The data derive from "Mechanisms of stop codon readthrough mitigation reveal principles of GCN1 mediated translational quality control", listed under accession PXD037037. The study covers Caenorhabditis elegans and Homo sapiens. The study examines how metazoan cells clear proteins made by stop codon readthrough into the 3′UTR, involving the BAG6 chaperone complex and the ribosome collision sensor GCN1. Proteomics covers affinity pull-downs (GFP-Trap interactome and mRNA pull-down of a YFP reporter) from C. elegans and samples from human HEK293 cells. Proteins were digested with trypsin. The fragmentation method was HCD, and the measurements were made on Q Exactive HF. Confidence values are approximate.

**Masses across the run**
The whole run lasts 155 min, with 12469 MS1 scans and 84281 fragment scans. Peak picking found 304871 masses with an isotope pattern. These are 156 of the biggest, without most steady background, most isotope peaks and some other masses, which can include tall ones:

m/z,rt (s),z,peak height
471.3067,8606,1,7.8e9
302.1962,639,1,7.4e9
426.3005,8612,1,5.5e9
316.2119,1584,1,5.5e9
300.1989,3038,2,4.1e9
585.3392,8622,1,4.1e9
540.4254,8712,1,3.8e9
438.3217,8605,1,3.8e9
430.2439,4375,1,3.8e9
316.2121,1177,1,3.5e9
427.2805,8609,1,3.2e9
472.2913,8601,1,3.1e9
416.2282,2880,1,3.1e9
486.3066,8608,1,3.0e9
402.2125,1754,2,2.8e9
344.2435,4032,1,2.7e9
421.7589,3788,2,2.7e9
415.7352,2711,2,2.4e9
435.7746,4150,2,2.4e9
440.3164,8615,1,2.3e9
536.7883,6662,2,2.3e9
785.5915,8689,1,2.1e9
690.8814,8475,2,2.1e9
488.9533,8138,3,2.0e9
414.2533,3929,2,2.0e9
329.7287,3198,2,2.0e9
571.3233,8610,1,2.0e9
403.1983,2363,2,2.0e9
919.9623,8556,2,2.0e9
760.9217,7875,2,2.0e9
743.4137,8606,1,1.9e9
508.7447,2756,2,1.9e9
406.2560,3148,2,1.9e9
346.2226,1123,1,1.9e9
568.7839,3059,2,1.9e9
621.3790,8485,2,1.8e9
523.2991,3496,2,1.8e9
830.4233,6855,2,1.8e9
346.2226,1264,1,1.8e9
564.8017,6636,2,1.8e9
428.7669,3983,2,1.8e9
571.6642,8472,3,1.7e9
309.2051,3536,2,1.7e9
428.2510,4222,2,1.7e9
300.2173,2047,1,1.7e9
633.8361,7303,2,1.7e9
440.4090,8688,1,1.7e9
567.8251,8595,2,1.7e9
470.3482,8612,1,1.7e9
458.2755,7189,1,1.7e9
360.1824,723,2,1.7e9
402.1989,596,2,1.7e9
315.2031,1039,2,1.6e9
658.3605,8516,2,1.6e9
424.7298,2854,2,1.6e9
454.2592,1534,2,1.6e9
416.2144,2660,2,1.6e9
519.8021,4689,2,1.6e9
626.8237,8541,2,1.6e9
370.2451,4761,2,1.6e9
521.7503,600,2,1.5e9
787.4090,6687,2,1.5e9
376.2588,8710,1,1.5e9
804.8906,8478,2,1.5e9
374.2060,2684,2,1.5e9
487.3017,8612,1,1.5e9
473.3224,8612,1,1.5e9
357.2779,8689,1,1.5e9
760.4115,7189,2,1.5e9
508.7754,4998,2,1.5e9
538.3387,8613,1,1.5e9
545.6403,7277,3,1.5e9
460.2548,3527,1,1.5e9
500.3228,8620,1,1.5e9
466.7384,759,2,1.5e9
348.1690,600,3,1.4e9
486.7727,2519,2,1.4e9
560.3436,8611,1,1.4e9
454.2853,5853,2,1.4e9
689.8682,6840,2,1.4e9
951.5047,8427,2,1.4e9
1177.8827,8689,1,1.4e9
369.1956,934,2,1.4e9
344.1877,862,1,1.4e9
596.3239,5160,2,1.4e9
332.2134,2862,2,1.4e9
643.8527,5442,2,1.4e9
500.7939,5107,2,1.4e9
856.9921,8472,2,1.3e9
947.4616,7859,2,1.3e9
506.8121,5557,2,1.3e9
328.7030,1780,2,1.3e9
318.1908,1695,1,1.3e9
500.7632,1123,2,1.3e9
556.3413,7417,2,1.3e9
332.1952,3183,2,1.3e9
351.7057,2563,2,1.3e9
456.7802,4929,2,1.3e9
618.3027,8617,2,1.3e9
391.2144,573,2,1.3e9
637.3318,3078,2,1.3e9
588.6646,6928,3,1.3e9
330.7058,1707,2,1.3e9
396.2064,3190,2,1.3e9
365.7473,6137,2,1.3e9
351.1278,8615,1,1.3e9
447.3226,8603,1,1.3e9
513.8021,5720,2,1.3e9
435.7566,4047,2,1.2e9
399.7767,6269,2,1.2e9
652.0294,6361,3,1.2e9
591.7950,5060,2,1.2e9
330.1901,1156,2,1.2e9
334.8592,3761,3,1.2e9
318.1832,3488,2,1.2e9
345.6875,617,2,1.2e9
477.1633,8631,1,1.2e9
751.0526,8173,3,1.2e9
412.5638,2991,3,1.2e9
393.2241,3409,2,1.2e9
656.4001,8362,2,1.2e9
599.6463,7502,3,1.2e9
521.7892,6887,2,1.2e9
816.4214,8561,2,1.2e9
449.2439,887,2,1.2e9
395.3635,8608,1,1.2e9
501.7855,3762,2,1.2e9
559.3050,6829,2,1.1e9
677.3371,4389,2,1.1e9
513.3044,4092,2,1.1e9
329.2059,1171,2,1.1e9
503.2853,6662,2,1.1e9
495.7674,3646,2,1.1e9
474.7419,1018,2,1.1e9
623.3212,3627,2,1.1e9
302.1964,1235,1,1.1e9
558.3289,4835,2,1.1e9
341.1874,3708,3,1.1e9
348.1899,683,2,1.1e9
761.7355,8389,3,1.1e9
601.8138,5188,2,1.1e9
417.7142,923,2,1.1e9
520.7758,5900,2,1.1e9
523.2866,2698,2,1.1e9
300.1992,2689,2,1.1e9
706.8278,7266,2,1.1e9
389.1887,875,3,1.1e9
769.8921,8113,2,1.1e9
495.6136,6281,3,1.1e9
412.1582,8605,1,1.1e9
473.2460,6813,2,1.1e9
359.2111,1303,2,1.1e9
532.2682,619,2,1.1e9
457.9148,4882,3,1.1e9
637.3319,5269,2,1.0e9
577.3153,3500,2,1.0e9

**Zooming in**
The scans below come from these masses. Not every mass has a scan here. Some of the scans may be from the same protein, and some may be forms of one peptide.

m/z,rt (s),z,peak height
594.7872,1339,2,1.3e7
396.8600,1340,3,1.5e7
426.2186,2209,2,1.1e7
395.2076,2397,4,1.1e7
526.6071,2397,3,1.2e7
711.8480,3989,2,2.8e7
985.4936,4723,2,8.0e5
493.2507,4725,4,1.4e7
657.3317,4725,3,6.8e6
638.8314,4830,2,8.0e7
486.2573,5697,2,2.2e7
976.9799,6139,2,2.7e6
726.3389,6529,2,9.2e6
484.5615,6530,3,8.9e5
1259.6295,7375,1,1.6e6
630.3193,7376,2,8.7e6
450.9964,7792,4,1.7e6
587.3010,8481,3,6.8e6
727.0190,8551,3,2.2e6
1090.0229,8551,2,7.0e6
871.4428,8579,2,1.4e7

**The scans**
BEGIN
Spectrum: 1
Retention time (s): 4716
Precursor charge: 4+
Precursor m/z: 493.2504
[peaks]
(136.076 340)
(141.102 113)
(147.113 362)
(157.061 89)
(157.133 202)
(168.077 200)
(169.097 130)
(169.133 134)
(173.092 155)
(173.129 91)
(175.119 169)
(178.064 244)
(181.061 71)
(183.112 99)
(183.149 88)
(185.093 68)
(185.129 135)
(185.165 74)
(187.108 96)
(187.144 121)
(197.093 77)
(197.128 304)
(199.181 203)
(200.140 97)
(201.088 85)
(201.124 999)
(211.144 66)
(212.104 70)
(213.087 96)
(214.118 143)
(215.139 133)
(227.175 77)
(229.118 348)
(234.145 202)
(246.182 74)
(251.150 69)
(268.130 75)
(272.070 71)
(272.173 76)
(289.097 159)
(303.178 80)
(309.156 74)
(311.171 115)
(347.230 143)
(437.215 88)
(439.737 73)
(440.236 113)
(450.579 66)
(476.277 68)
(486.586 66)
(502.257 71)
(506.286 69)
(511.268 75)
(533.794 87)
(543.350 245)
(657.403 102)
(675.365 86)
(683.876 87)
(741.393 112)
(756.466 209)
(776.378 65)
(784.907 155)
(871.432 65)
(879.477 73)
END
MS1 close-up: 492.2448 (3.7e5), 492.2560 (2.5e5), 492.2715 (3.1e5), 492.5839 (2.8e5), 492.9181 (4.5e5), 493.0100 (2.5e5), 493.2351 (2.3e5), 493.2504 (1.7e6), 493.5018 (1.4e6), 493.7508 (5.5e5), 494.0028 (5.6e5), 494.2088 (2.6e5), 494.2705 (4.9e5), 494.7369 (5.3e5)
Matched peaks: 147.113: y_1 | 234.145: y_2 | 272.070: b_2-NH3 | 289.097: b_2 | 347.230: y_3 | 506.286: y_8(2+) | 675.365: y_11-NH3(2+) | 683.876: y_11(2+) | 741.393: y_12(2+) | 784.907: y_13(2+)
Match: C[Carbamidomethyl]QLSDQQVREELHISK [almost certain, 99%]
Protein: MICOS complex subunit MIC60-1 (immt-1, Q22505)

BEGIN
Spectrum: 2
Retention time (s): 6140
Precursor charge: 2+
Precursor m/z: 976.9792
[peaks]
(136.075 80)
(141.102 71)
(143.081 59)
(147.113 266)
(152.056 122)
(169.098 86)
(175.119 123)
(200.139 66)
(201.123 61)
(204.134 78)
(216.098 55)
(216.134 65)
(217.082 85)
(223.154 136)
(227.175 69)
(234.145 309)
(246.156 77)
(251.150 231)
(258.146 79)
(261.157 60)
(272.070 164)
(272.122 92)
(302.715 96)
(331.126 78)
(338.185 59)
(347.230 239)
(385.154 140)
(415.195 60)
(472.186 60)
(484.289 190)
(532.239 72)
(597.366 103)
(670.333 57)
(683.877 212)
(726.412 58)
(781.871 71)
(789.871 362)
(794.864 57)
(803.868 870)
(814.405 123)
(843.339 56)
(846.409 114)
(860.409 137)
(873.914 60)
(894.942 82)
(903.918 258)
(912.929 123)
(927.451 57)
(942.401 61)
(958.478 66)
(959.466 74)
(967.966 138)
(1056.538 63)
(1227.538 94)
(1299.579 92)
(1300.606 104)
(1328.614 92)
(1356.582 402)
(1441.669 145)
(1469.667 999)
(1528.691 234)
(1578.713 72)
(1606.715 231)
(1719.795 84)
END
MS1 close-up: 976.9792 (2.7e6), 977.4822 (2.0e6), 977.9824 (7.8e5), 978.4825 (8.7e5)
Against scan 1, the neutral mass is about 17.03 Da lighter. Recurring here: that scan's y_1, y_2, y_3 and y_11(2+). Shifted by that mass: scan 1's b_2 to 272.070.
Matched peaks: 147.113: y_1 | 201.123: internal LS | 216.134: y_2-H2O | 223.154: internal LH-CO | 234.145: y_2 | 251.150: internal LH | 272.070: b_2 | 331.126: internal SDQ | 338.185: internal HIS | 347.230: y_3 | 385.154: b_3 | 415.195: internal REE | 472.186: b_4 | 484.289: y_4 | 597.366: y_5 | 683.877: y_11(2+) | 726.412: y_6 | 794.864: b_13-H2O(2+) | 803.868: b_13(2+) | 843.339: b_7 | 860.409: b_14(2+) | 903.918: b_15(2+) | 942.401: b_8 | 967.966: precursor-H2O(2+) | 1227.538: b_10 | 1356.582: b_11 | 1441.669: a_12 | 1469.667: b_12 | 1606.715: b_13 | 1719.795: b_14
Match: C[Carbamidomethyl]Q[Ammonia-loss]LSDQQVREELHISK [more likely than not, 75%]
Protein: MICOS complex subunit MIC60-1 (immt-1, Q22505), if the peptide is right

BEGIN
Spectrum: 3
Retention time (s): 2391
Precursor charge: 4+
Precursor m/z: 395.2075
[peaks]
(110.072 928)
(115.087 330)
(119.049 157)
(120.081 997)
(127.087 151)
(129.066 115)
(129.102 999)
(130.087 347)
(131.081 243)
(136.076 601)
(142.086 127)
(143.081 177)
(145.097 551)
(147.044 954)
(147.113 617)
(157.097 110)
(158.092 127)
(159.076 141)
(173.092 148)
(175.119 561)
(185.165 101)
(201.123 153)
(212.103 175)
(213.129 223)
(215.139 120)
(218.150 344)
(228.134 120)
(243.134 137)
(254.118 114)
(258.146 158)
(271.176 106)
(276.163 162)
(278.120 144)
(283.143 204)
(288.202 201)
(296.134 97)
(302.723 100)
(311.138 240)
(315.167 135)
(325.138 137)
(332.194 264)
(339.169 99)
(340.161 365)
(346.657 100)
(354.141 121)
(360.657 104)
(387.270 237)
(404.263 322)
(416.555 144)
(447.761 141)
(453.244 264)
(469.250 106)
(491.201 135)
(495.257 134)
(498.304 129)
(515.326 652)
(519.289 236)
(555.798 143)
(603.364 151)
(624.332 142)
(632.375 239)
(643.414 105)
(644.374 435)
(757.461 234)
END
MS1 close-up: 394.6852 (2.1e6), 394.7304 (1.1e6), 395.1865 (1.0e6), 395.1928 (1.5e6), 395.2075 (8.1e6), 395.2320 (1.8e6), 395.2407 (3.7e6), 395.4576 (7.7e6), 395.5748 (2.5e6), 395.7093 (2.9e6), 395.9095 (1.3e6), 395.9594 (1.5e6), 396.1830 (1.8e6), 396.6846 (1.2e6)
Matched peaks: 110.072: imm(H) | 145.097: a_2 | 158.092: y_1-NH3 | 173.092: b_2 | 175.119: y_1 | 271.176: y_2-NH3 | 288.202: y_2 | 296.134: internal SAH | 354.141: internal HSE | 387.270: y_3 | 416.555: y_10(3+) | 447.761: y_7(2+) | 469.250: y_12(3+) | 491.201: internal HSEH | 498.304: y_4-NH3 | 515.326: y_4 | 555.798: y_9(2+) | 624.332: y_10(2+) | 644.374: y_5 | 757.461: y_6
Match: TASAHSEHLEQVIR [almost certain, 99%]
Protein: MICOS complex subunit MIC60-1 (immt-1, Q22505)

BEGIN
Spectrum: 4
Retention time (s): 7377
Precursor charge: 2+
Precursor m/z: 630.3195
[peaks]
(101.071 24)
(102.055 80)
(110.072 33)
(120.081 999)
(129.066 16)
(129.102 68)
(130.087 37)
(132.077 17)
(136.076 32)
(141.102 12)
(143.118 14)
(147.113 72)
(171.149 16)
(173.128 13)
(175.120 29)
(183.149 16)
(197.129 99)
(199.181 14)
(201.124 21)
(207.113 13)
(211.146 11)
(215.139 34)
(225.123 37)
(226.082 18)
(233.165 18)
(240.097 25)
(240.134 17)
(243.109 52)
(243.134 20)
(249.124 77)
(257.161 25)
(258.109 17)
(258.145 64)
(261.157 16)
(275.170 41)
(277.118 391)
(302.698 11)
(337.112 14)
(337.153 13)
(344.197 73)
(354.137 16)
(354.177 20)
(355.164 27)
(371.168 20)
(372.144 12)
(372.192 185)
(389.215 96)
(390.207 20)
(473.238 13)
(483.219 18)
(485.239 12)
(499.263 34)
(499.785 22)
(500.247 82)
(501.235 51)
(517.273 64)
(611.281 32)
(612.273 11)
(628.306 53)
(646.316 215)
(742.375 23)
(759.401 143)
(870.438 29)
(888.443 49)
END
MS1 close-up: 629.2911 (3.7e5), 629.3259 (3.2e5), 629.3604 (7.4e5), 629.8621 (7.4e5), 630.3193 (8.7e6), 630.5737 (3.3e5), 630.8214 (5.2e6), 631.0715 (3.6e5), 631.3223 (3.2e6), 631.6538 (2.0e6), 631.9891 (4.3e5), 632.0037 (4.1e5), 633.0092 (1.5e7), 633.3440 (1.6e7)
Matched peaks: 101.071: imm(Q) | 102.055: imm(E) | 120.081: imm(F) | 129.102: y_1-H2O | 130.087: y_1-NH3 | 147.113: y_1 | 197.129: a_2 | 207.113: b_2-H2O | 215.139: internal EI-CO | 225.123: b_2 | 240.097: internal EQ-H2O | 243.109: internal QN | 243.134: internal EI | 249.124: internal FE-CO | 257.161: y_2-H2O | 258.109: internal EQ | 258.145: y_2-NH3 | 275.170: y_2 | 277.118: internal FE | 344.197: a_3 | 355.164: b_3-NH3 | 371.168: internal QNQ | 372.192: b_3 | 389.215: y_3 | 473.238: a_4 | 485.239: internal IEQN | 499.263: y_4-H2O | 500.247: y_4-NH3 | 501.235: b_4 | 517.273: y_4 | 628.306: y_5-H2O | 646.316: y_5 | 742.375: y_6-NH3 | 759.401: y_6 | 870.438: y_7-H2O | 888.443: y_7
Match: [Gln->pyro-Glu]-QLFEIEQNQK [almost certain, 99%]
Protein: MICOS complex subunit MIC60-1 (immt-1, Q22505)

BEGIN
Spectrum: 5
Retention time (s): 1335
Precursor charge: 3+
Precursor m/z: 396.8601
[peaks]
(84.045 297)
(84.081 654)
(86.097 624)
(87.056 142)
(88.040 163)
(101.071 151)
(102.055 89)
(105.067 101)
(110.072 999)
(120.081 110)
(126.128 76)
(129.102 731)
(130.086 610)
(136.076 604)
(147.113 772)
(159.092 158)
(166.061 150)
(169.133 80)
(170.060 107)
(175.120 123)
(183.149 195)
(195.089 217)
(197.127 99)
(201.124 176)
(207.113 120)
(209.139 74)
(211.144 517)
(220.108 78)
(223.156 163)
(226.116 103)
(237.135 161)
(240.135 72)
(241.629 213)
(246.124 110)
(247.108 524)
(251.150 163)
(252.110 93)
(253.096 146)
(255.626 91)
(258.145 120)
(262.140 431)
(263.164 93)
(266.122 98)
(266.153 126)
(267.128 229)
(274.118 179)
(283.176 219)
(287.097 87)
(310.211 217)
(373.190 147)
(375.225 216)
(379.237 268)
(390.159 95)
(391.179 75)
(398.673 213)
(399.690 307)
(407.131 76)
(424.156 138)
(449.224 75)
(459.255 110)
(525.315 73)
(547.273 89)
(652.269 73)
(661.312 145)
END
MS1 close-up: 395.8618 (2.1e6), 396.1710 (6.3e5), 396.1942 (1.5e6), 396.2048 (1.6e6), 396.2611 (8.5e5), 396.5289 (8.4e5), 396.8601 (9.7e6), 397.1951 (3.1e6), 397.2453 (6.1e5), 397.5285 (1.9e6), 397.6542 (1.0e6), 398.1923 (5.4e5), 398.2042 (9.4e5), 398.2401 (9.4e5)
Matched peaks: 84.045: imm(Q-NH3) | 84.081: imm(K-NH3) | 86.097: imm(L/I) | 87.056: imm(N) | 88.040: imm(D) | 101.071: a_1 | 110.072: imm(H) | 129.102: y_1-H2O | 130.086: y_1-NH3 | 136.076: imm(Y) | 147.113: y_1 | 209.139: internal VH-CO | 237.135: internal VH | 252.110: internal HN | 255.626: b_4-H2O(2+) | 262.140: y_2 | 274.118: b_2-H2O | 287.097: internal NGD | 373.190: b_3-H2O | 375.225: y_3 | 398.673: b_7-H2O(2+) | 399.690: y_7(2+) | 424.156: internal HNGD | 449.224: y_8(2+) | 547.273: y_5 | 661.312: y_6
Match: QYVHNGDLDK [almost certain, 99%]
Protein: MICOS complex subunit MIC60-1 (immt-1, Q22505)

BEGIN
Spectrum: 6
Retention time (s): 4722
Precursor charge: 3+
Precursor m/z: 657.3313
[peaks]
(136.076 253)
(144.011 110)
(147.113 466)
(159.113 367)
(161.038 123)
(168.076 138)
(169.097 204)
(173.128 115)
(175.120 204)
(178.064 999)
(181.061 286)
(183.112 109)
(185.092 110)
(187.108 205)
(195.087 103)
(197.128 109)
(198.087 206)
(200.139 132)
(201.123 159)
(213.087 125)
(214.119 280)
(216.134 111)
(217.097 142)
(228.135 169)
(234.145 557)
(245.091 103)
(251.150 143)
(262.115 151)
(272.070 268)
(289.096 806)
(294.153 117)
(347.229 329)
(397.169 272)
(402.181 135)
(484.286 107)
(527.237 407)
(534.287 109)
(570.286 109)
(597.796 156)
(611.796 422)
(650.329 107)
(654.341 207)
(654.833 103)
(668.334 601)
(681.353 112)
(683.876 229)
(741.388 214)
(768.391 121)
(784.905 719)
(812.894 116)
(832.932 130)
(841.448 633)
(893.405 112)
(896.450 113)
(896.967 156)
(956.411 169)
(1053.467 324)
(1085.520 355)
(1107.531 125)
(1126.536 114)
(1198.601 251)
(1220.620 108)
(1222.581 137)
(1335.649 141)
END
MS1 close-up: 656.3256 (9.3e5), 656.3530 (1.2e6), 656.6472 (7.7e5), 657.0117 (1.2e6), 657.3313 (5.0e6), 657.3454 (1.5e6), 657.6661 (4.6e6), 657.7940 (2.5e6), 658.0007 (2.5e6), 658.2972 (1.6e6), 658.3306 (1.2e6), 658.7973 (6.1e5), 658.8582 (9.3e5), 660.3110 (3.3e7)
The same neutral mass as scan 1, in a different charge state and at about the same time. Recurring here: scan 1's b_2, y_1, y_2, y_3, y_11(2+), y_12(2+) and y_13(2+).
Matched peaks: 147.113: y_1 | 216.134: y_2-H2O | 234.145: y_2 | 272.070: b_2-NH3 | 289.096: b_2 | 347.229: y_3 | 402.181: b_3 | 484.286: y_4 | 683.876: y_11(2+) | 741.388: y_12(2+) | 784.905: y_13(2+) | 832.932: y_14-NH3(2+) | 841.448: y_14(2+) | 896.967: y_15-NH3(2+)
Match: C[Carbamidomethyl]QLSDQQVREELHISK [almost certain, 99%]
Protein: MICOS complex subunit MIC60-1 (immt-1, Q22505)

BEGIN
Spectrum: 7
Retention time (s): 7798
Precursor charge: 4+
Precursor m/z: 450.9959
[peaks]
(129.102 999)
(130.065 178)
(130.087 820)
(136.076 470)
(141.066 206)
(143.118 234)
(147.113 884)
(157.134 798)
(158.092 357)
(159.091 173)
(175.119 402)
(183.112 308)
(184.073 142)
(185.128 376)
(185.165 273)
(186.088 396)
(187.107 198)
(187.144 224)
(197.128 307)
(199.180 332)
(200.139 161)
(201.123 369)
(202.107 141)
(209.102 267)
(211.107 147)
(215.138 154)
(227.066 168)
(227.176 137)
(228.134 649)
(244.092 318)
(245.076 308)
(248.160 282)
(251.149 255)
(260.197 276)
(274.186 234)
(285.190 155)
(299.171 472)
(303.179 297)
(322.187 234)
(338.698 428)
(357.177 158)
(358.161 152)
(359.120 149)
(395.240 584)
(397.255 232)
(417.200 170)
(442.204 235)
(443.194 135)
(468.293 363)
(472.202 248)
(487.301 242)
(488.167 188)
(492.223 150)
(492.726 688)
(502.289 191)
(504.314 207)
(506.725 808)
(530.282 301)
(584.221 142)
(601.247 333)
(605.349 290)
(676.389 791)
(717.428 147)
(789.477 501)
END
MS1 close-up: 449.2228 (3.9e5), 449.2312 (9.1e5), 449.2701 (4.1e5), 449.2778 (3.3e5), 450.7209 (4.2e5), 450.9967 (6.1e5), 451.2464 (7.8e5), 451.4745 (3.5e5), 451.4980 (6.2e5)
Matched peaks: 129.102: y_1-H2O | 130.087: y_1-NH3 | 147.113: y_1 | 200.139: a_2 | 211.107: b_2-NH3 | 228.134: b_2 | 260.197: y_2 | 299.171: internal LNA | 303.179: y_5(2+) | 322.187: internal IAH | 338.698: y_6(2+) | 357.177: b_3 | 358.161: internal DEL | 359.120: internal NED | 395.240: y_7(2+) | 397.255: y_3 | 417.200: internal AHAH | 468.293: y_4 | 472.202: b_4 | 487.301: y_9(2+) | 584.221: b_5-NH3 | 601.247: b_5 | 605.349: y_5 | 676.389: y_6 | 789.477: y_7
Match: LNEDELNALIAHAHLK [almost certain, 99%]
Protein: MICOS complex subunit MIC60-1 (immt-1, Q22505)

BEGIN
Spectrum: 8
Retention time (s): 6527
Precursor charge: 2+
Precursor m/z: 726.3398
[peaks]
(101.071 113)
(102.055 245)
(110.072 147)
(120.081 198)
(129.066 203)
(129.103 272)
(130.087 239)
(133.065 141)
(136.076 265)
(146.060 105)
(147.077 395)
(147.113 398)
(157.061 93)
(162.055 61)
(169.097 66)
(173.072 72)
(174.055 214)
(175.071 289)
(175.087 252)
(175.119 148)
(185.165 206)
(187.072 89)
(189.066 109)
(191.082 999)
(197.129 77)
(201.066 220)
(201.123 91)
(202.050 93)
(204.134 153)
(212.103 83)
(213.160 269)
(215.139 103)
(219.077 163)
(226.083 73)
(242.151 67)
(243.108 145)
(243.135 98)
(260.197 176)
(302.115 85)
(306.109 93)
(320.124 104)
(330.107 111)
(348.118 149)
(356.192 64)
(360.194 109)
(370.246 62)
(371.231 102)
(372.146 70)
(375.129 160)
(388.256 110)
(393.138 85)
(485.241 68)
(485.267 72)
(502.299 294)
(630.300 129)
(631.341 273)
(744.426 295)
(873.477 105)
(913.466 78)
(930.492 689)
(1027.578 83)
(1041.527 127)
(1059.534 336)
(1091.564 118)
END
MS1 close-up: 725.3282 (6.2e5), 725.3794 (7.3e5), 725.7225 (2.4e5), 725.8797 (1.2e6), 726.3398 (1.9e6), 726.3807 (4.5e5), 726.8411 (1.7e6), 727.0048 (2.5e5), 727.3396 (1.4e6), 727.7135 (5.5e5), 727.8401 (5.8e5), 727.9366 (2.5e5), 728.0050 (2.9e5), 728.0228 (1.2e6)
Matched peaks: 101.071: imm(Q) | 102.055: imm(E) | 129.103: y_1-H2O | 130.087: y_1-NH3 | 147.077: a_2 | 147.113: y_1 | 157.061: b_2-H2O | 175.071: b_2 | 187.072: internal EG | 215.139: internal EL-CO | 242.151: internal QL | 243.108: internal NQ | 243.135: internal EL | 260.197: y_2 | 306.109: internal SW[Dioxidation] | 320.124: internal W[Dioxidation]E-CO | 330.107: internal W[Dioxidation]E-H2O | 348.118: internal W[Dioxidation]E | 356.192: internal NQL | 370.246: y_3-H2O | 371.231: y_3-NH3 | 375.129: b_3-H2O | 388.256: y_3 | 393.138: b_3 | 502.299: y_4 | 630.300: y_10-H2O(2+) | 631.341: y_5 | 744.426: y_6 | 873.477: y_7 | 913.466: y_8-NH3 | 930.492: y_8 | 1041.527: y_9-H2O | 1059.534: y_9
Match: SSW[Dioxidation]EGELENQLK [highly likely, 90%]
Protein: MICOS complex subunit MIC60-1 (immt-1, Q22505)

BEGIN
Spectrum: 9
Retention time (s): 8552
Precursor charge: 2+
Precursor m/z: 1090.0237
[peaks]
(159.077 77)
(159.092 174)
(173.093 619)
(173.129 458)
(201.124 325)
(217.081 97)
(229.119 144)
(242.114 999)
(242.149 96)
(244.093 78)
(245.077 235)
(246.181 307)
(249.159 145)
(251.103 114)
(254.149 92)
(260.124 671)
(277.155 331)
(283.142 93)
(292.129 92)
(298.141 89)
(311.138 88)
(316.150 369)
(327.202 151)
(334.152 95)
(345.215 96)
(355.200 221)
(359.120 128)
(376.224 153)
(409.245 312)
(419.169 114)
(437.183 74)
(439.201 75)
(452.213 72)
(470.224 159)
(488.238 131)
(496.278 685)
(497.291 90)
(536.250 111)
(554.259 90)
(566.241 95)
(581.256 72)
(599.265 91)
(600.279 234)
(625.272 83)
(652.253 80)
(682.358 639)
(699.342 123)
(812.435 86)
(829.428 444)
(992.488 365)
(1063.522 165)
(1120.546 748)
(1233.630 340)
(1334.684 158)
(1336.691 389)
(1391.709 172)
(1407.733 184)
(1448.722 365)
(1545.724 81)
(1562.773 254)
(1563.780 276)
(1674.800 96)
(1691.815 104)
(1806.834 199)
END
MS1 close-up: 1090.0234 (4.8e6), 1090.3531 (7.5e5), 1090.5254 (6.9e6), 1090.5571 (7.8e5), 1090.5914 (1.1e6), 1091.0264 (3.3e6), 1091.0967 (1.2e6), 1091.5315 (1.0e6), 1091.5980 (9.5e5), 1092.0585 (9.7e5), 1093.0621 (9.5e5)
Matched peaks: 159.077: internal AS | 159.092: imm(W) | 173.093: b_2 | 173.129: internal SI-CO | 201.124: internal SI | 217.081: internal DE-CO | 229.119: internal ID | 242.114: b_3-H2O | 242.149: internal LGA | 244.093: internal EN | 245.077: internal DE | 246.181: y_2 | 251.103: internal SY | 260.124: b_3 | 283.142: internal YF-CO | 292.129: internal GAY | 298.141: internal SID-H2O | 311.138: internal YF | 316.150: internal SID | 355.200: b_4-H2O | 359.120: internal DEN | 409.245: y_3 | 419.169: internal WSY-H2O | 437.183: internal WSY | 439.201: internal GAYF | 470.224: b_5-H2O | 488.238: b_5 | 496.278: y_4 | 536.250: internal WSYV | 599.265: b_6-H2O | 682.358: y_5 | 829.428: y_6 | 992.488: y_7 | 1063.522: y_8 | 1120.546: y_9 | 1233.630: y_10 | 1334.684: y_11 | 1391.709: y_12 | 1448.722: y_13 | 1545.724: y_14-NH3 | 1562.773: y_14 | 1563.780: y_14 13C | 1674.800: y_15-NH3 | 1691.815: y_15 | 1806.834: y_16
Match: TASIDENGGTLGAYFWSYVK [almost certain, 99%]
Protein: MICOS complex subunit MIC60-1 (immt-1, Q22505)

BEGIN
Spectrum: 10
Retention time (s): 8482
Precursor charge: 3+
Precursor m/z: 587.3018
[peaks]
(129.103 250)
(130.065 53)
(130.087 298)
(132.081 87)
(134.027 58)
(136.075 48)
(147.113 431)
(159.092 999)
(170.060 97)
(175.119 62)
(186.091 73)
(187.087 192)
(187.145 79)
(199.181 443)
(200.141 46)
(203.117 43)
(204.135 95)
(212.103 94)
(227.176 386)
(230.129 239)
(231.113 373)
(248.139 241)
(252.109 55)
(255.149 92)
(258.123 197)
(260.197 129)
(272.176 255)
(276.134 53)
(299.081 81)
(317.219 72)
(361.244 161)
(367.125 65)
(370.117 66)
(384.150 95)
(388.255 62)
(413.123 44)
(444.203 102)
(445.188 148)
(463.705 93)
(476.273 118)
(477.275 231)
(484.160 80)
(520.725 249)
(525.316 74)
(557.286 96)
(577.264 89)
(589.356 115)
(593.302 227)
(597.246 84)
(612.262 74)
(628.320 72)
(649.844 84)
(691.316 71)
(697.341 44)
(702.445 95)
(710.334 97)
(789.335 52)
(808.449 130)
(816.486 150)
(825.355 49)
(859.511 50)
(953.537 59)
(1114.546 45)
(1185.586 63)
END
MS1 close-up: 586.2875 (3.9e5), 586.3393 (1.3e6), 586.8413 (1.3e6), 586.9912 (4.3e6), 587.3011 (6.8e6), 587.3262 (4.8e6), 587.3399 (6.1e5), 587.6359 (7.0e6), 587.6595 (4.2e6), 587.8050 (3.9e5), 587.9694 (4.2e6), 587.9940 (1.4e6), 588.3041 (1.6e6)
Matched peaks: nothing assigned
Match: unassigned

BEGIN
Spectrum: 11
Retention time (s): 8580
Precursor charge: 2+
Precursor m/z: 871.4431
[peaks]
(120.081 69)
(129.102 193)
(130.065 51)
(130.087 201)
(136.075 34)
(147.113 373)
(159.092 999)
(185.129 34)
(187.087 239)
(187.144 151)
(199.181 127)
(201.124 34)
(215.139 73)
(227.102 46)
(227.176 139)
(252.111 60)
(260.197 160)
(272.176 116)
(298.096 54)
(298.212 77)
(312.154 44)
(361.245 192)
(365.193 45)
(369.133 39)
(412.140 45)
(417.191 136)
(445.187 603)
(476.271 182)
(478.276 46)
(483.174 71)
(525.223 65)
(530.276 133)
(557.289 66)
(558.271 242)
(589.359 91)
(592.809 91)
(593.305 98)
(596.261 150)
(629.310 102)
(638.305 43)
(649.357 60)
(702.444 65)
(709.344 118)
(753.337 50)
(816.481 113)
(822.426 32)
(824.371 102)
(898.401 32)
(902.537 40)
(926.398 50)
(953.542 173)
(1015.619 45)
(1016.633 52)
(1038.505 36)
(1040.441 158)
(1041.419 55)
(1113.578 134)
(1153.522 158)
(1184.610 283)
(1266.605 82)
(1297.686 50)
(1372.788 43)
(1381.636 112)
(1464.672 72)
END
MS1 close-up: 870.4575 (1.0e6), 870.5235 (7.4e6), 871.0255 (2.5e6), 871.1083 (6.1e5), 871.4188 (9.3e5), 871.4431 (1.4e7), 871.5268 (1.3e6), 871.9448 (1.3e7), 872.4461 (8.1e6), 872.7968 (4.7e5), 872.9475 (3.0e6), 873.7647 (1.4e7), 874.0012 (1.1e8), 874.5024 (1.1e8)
Matched peaks: 120.081: imm(F) | 129.102: y_1-H2O | 130.087: y_1-NH3 | 147.113: y_1 | 159.092: imm(W) | 185.129: internal IA | 187.144: internal TL-CO | 199.181: internal LI-CO | 215.139: internal TL | 227.176: internal LI | 252.111: internal HN | 260.197: y_2 | 298.096: internal C[Carbamidomethyl]H | 361.245: y_3 | 365.193: internal HNL | 369.133: internal AC[Carbamidomethyl]H | 412.140: internal C[Carbamidomethyl]HN | 417.191: a_3 | 445.187: b_3 | 476.271: y_4 | 478.276: internal HNLI | 483.174: internal AC[Carbamidomethyl]HN | 525.223: internal C[Carbamidomethyl]HNL | 530.276: a_4 | 557.289: y_9(2+) | 558.271: b_4 | 589.359: y_5 | 592.809: y_10(2+) | 629.310: b_5 | 649.357: y_11(2+) | 702.444: y_6 | 816.481: y_7 | 898.401: a_7 | 926.398: b_7 | 953.542: y_8 | 1040.441: b_8 | 1113.578: y_9 | 1153.522: b_9 | 1184.610: y_10 | 1266.605: b_10 | 1297.686: y_11 | 1381.636: b_11 | 1464.672: b_12-H2O
Match: [Gln->pyro-Glu]-QFWIAC[Carbamidomethyl]HNLIDTLK [almost certain, 99%]
Protein: MICOS complex subunit MIC60-1 (immt-1, Q22505)

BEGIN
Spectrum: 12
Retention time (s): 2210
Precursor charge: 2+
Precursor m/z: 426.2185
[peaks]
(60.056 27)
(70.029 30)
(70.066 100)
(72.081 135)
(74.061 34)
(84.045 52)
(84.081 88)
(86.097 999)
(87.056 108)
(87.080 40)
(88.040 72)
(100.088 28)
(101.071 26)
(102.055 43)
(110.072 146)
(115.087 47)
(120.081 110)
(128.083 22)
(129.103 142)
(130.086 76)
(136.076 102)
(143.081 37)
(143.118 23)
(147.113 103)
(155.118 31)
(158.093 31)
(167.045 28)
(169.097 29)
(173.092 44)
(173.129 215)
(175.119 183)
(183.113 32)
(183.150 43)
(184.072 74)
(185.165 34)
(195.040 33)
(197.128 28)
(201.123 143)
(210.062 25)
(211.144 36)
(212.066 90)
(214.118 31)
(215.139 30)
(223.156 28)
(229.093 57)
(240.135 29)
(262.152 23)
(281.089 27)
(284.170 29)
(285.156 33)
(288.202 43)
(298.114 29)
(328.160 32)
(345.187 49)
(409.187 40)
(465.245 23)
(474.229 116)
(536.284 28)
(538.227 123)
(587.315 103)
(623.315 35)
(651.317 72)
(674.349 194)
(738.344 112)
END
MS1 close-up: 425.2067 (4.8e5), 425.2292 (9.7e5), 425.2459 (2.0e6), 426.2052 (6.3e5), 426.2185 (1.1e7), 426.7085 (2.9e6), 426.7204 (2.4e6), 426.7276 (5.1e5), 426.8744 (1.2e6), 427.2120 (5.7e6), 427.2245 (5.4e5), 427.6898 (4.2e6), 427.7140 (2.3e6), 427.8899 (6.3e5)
Matched peaks: 84.045: imm(E-H2O) | 86.097: imm(L/I) | 102.055: imm(E) | 158.093: y_1-NH3 | 173.129: a_2 | 175.119: y_1 | 183.113: b_2-H2O | 201.123: b_2 | 262.152: y_2 | 345.187: y_3-CH4SO | 409.187: y_3 | 474.229: y_4-CH4SO | 538.227: y_4 | 587.315: y_5-CH4SO | 651.317: y_5 | 674.349: y_6-CH4SO | 738.344: y_6
Match: LSIEM[Oxidation]SR [highly likely, 95%]
Protein: MICOS complex subunit MIC60-1 (immt-1, Q22505)

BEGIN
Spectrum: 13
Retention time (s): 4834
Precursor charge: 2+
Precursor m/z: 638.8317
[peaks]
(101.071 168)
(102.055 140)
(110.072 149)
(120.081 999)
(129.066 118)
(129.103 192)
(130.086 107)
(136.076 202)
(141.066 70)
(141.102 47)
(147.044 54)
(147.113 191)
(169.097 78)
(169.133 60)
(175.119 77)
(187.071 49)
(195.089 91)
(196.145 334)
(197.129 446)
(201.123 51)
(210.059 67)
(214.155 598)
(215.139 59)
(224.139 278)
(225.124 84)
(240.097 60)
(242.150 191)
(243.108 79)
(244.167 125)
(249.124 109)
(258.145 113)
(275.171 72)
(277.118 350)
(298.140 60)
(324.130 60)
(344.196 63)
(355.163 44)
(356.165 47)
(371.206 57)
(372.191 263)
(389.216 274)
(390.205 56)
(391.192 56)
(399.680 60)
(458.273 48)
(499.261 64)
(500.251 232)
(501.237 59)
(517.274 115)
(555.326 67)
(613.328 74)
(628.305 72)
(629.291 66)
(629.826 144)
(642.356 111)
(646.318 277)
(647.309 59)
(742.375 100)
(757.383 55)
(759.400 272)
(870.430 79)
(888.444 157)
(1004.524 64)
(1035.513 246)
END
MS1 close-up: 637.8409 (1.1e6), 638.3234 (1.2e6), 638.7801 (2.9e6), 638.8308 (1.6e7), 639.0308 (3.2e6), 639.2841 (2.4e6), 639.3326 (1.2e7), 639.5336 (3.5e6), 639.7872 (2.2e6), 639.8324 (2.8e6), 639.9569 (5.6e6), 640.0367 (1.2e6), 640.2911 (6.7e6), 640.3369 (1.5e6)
Relative to scan 4, the neutral mass is about 17.02 Da heavier. Shared peaks include scan 4's y_1, y_2, y_4, y_5 and y_6. Moved by the same mass: scan 4's b_2 to 242.150, b_3 to 389.216.
Matched peaks: 101.071: a_1 | 102.055: imm(E) | 120.081: imm(F) | 129.103: y_1-H2O | 130.086: y_1-NH3 | 147.113: y_1 | 214.155: a_2 | 224.139: b_2-H2O | 225.124: b_2-NH3 | 242.150: b_2 | 243.108: internal QN | 249.124: internal FE-CO | 258.145: y_2-NH3 | 275.171: y_2 | 277.118: internal FE | 371.206: b_3-H2O | 372.191: b_3-NH3 | 389.216: b_3 | 390.205: internal LFE | 499.261: y_4-H2O | 500.251: b_4-H2O | 501.237: b_4-NH3 | 517.274: y_4 | 613.328: b_5-H2O | 628.305: y_5-H2O | 629.291: y_5-NH3 | 629.826: precursor-H2O(2+) | 646.318: y_5 | 742.375: b_6-H2O | 759.400: y_6 | 870.430: b_7-H2O | 888.444: b_7 | 1035.513: y_8
Match: QLFEIEQNQK [almost certain, 99%]
Protein: MICOS complex subunit MIC60-1 (immt-1, Q22505)

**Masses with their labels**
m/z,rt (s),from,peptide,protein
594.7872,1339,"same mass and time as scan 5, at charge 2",QYVHNGDLDK,immt-1
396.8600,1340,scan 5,QYVHNGDLDK,immt-1
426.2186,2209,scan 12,LSIEM[Oxidation]SR,immt-1
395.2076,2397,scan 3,TASAHSEHLEQVIR,immt-1
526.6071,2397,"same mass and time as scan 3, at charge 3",TASAHSEHLEQVIR,immt-1
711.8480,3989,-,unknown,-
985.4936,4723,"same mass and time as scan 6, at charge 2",C[Carbamidomethyl]QLSDQQVREELHISK,immt-1
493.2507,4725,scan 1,C[Carbamidomethyl]QLSDQQVREELHISK,immt-1
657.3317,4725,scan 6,C[Carbamidomethyl]QLSDQQVREELHISK,immt-1
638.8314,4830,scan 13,QLFEIEQNQK,immt-1
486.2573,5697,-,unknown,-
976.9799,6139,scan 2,C[Carbamidomethyl]Q[Ammonia-loss]LSDQQVREELHISK (uncertain),"immt-1, if the peptide is right"
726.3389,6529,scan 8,SSW[Dioxidation]EGELENQLK,immt-1
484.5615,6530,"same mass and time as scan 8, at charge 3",SSW[Dioxidation]EGELENQLK,immt-1
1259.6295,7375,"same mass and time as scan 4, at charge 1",[Gln->pyro-Glu]-QLFEIEQNQK,immt-1
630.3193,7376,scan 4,[Gln->pyro-Glu]-QLFEIEQNQK,immt-1
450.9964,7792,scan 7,LNEDELNALIAHAHLK,immt-1
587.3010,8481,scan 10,unknown,-
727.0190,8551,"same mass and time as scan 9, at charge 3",TASIDENGGTLGAYFWSYVK,immt-1
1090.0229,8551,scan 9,TASIDENGGTLGAYFWSYVK,immt-1
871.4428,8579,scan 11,[Gln->pyro-Glu]-QFWIAC[Carbamidomethyl]HNLIDTLK,immt-1

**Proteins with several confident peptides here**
- Scans 1, 3, 4, 5, 6, 7, 8, 9, 11, 12 and 13: 9 peptides of MICOS complex subunit MIC60-1 (immt-1, Q22505). These scans cover residues 326-341, 347-362, 379-385, 403-414, 416-429, 433-442, 487-500, 569-588 and 621-630 of its 679 residues. Scan 2 may belong here too.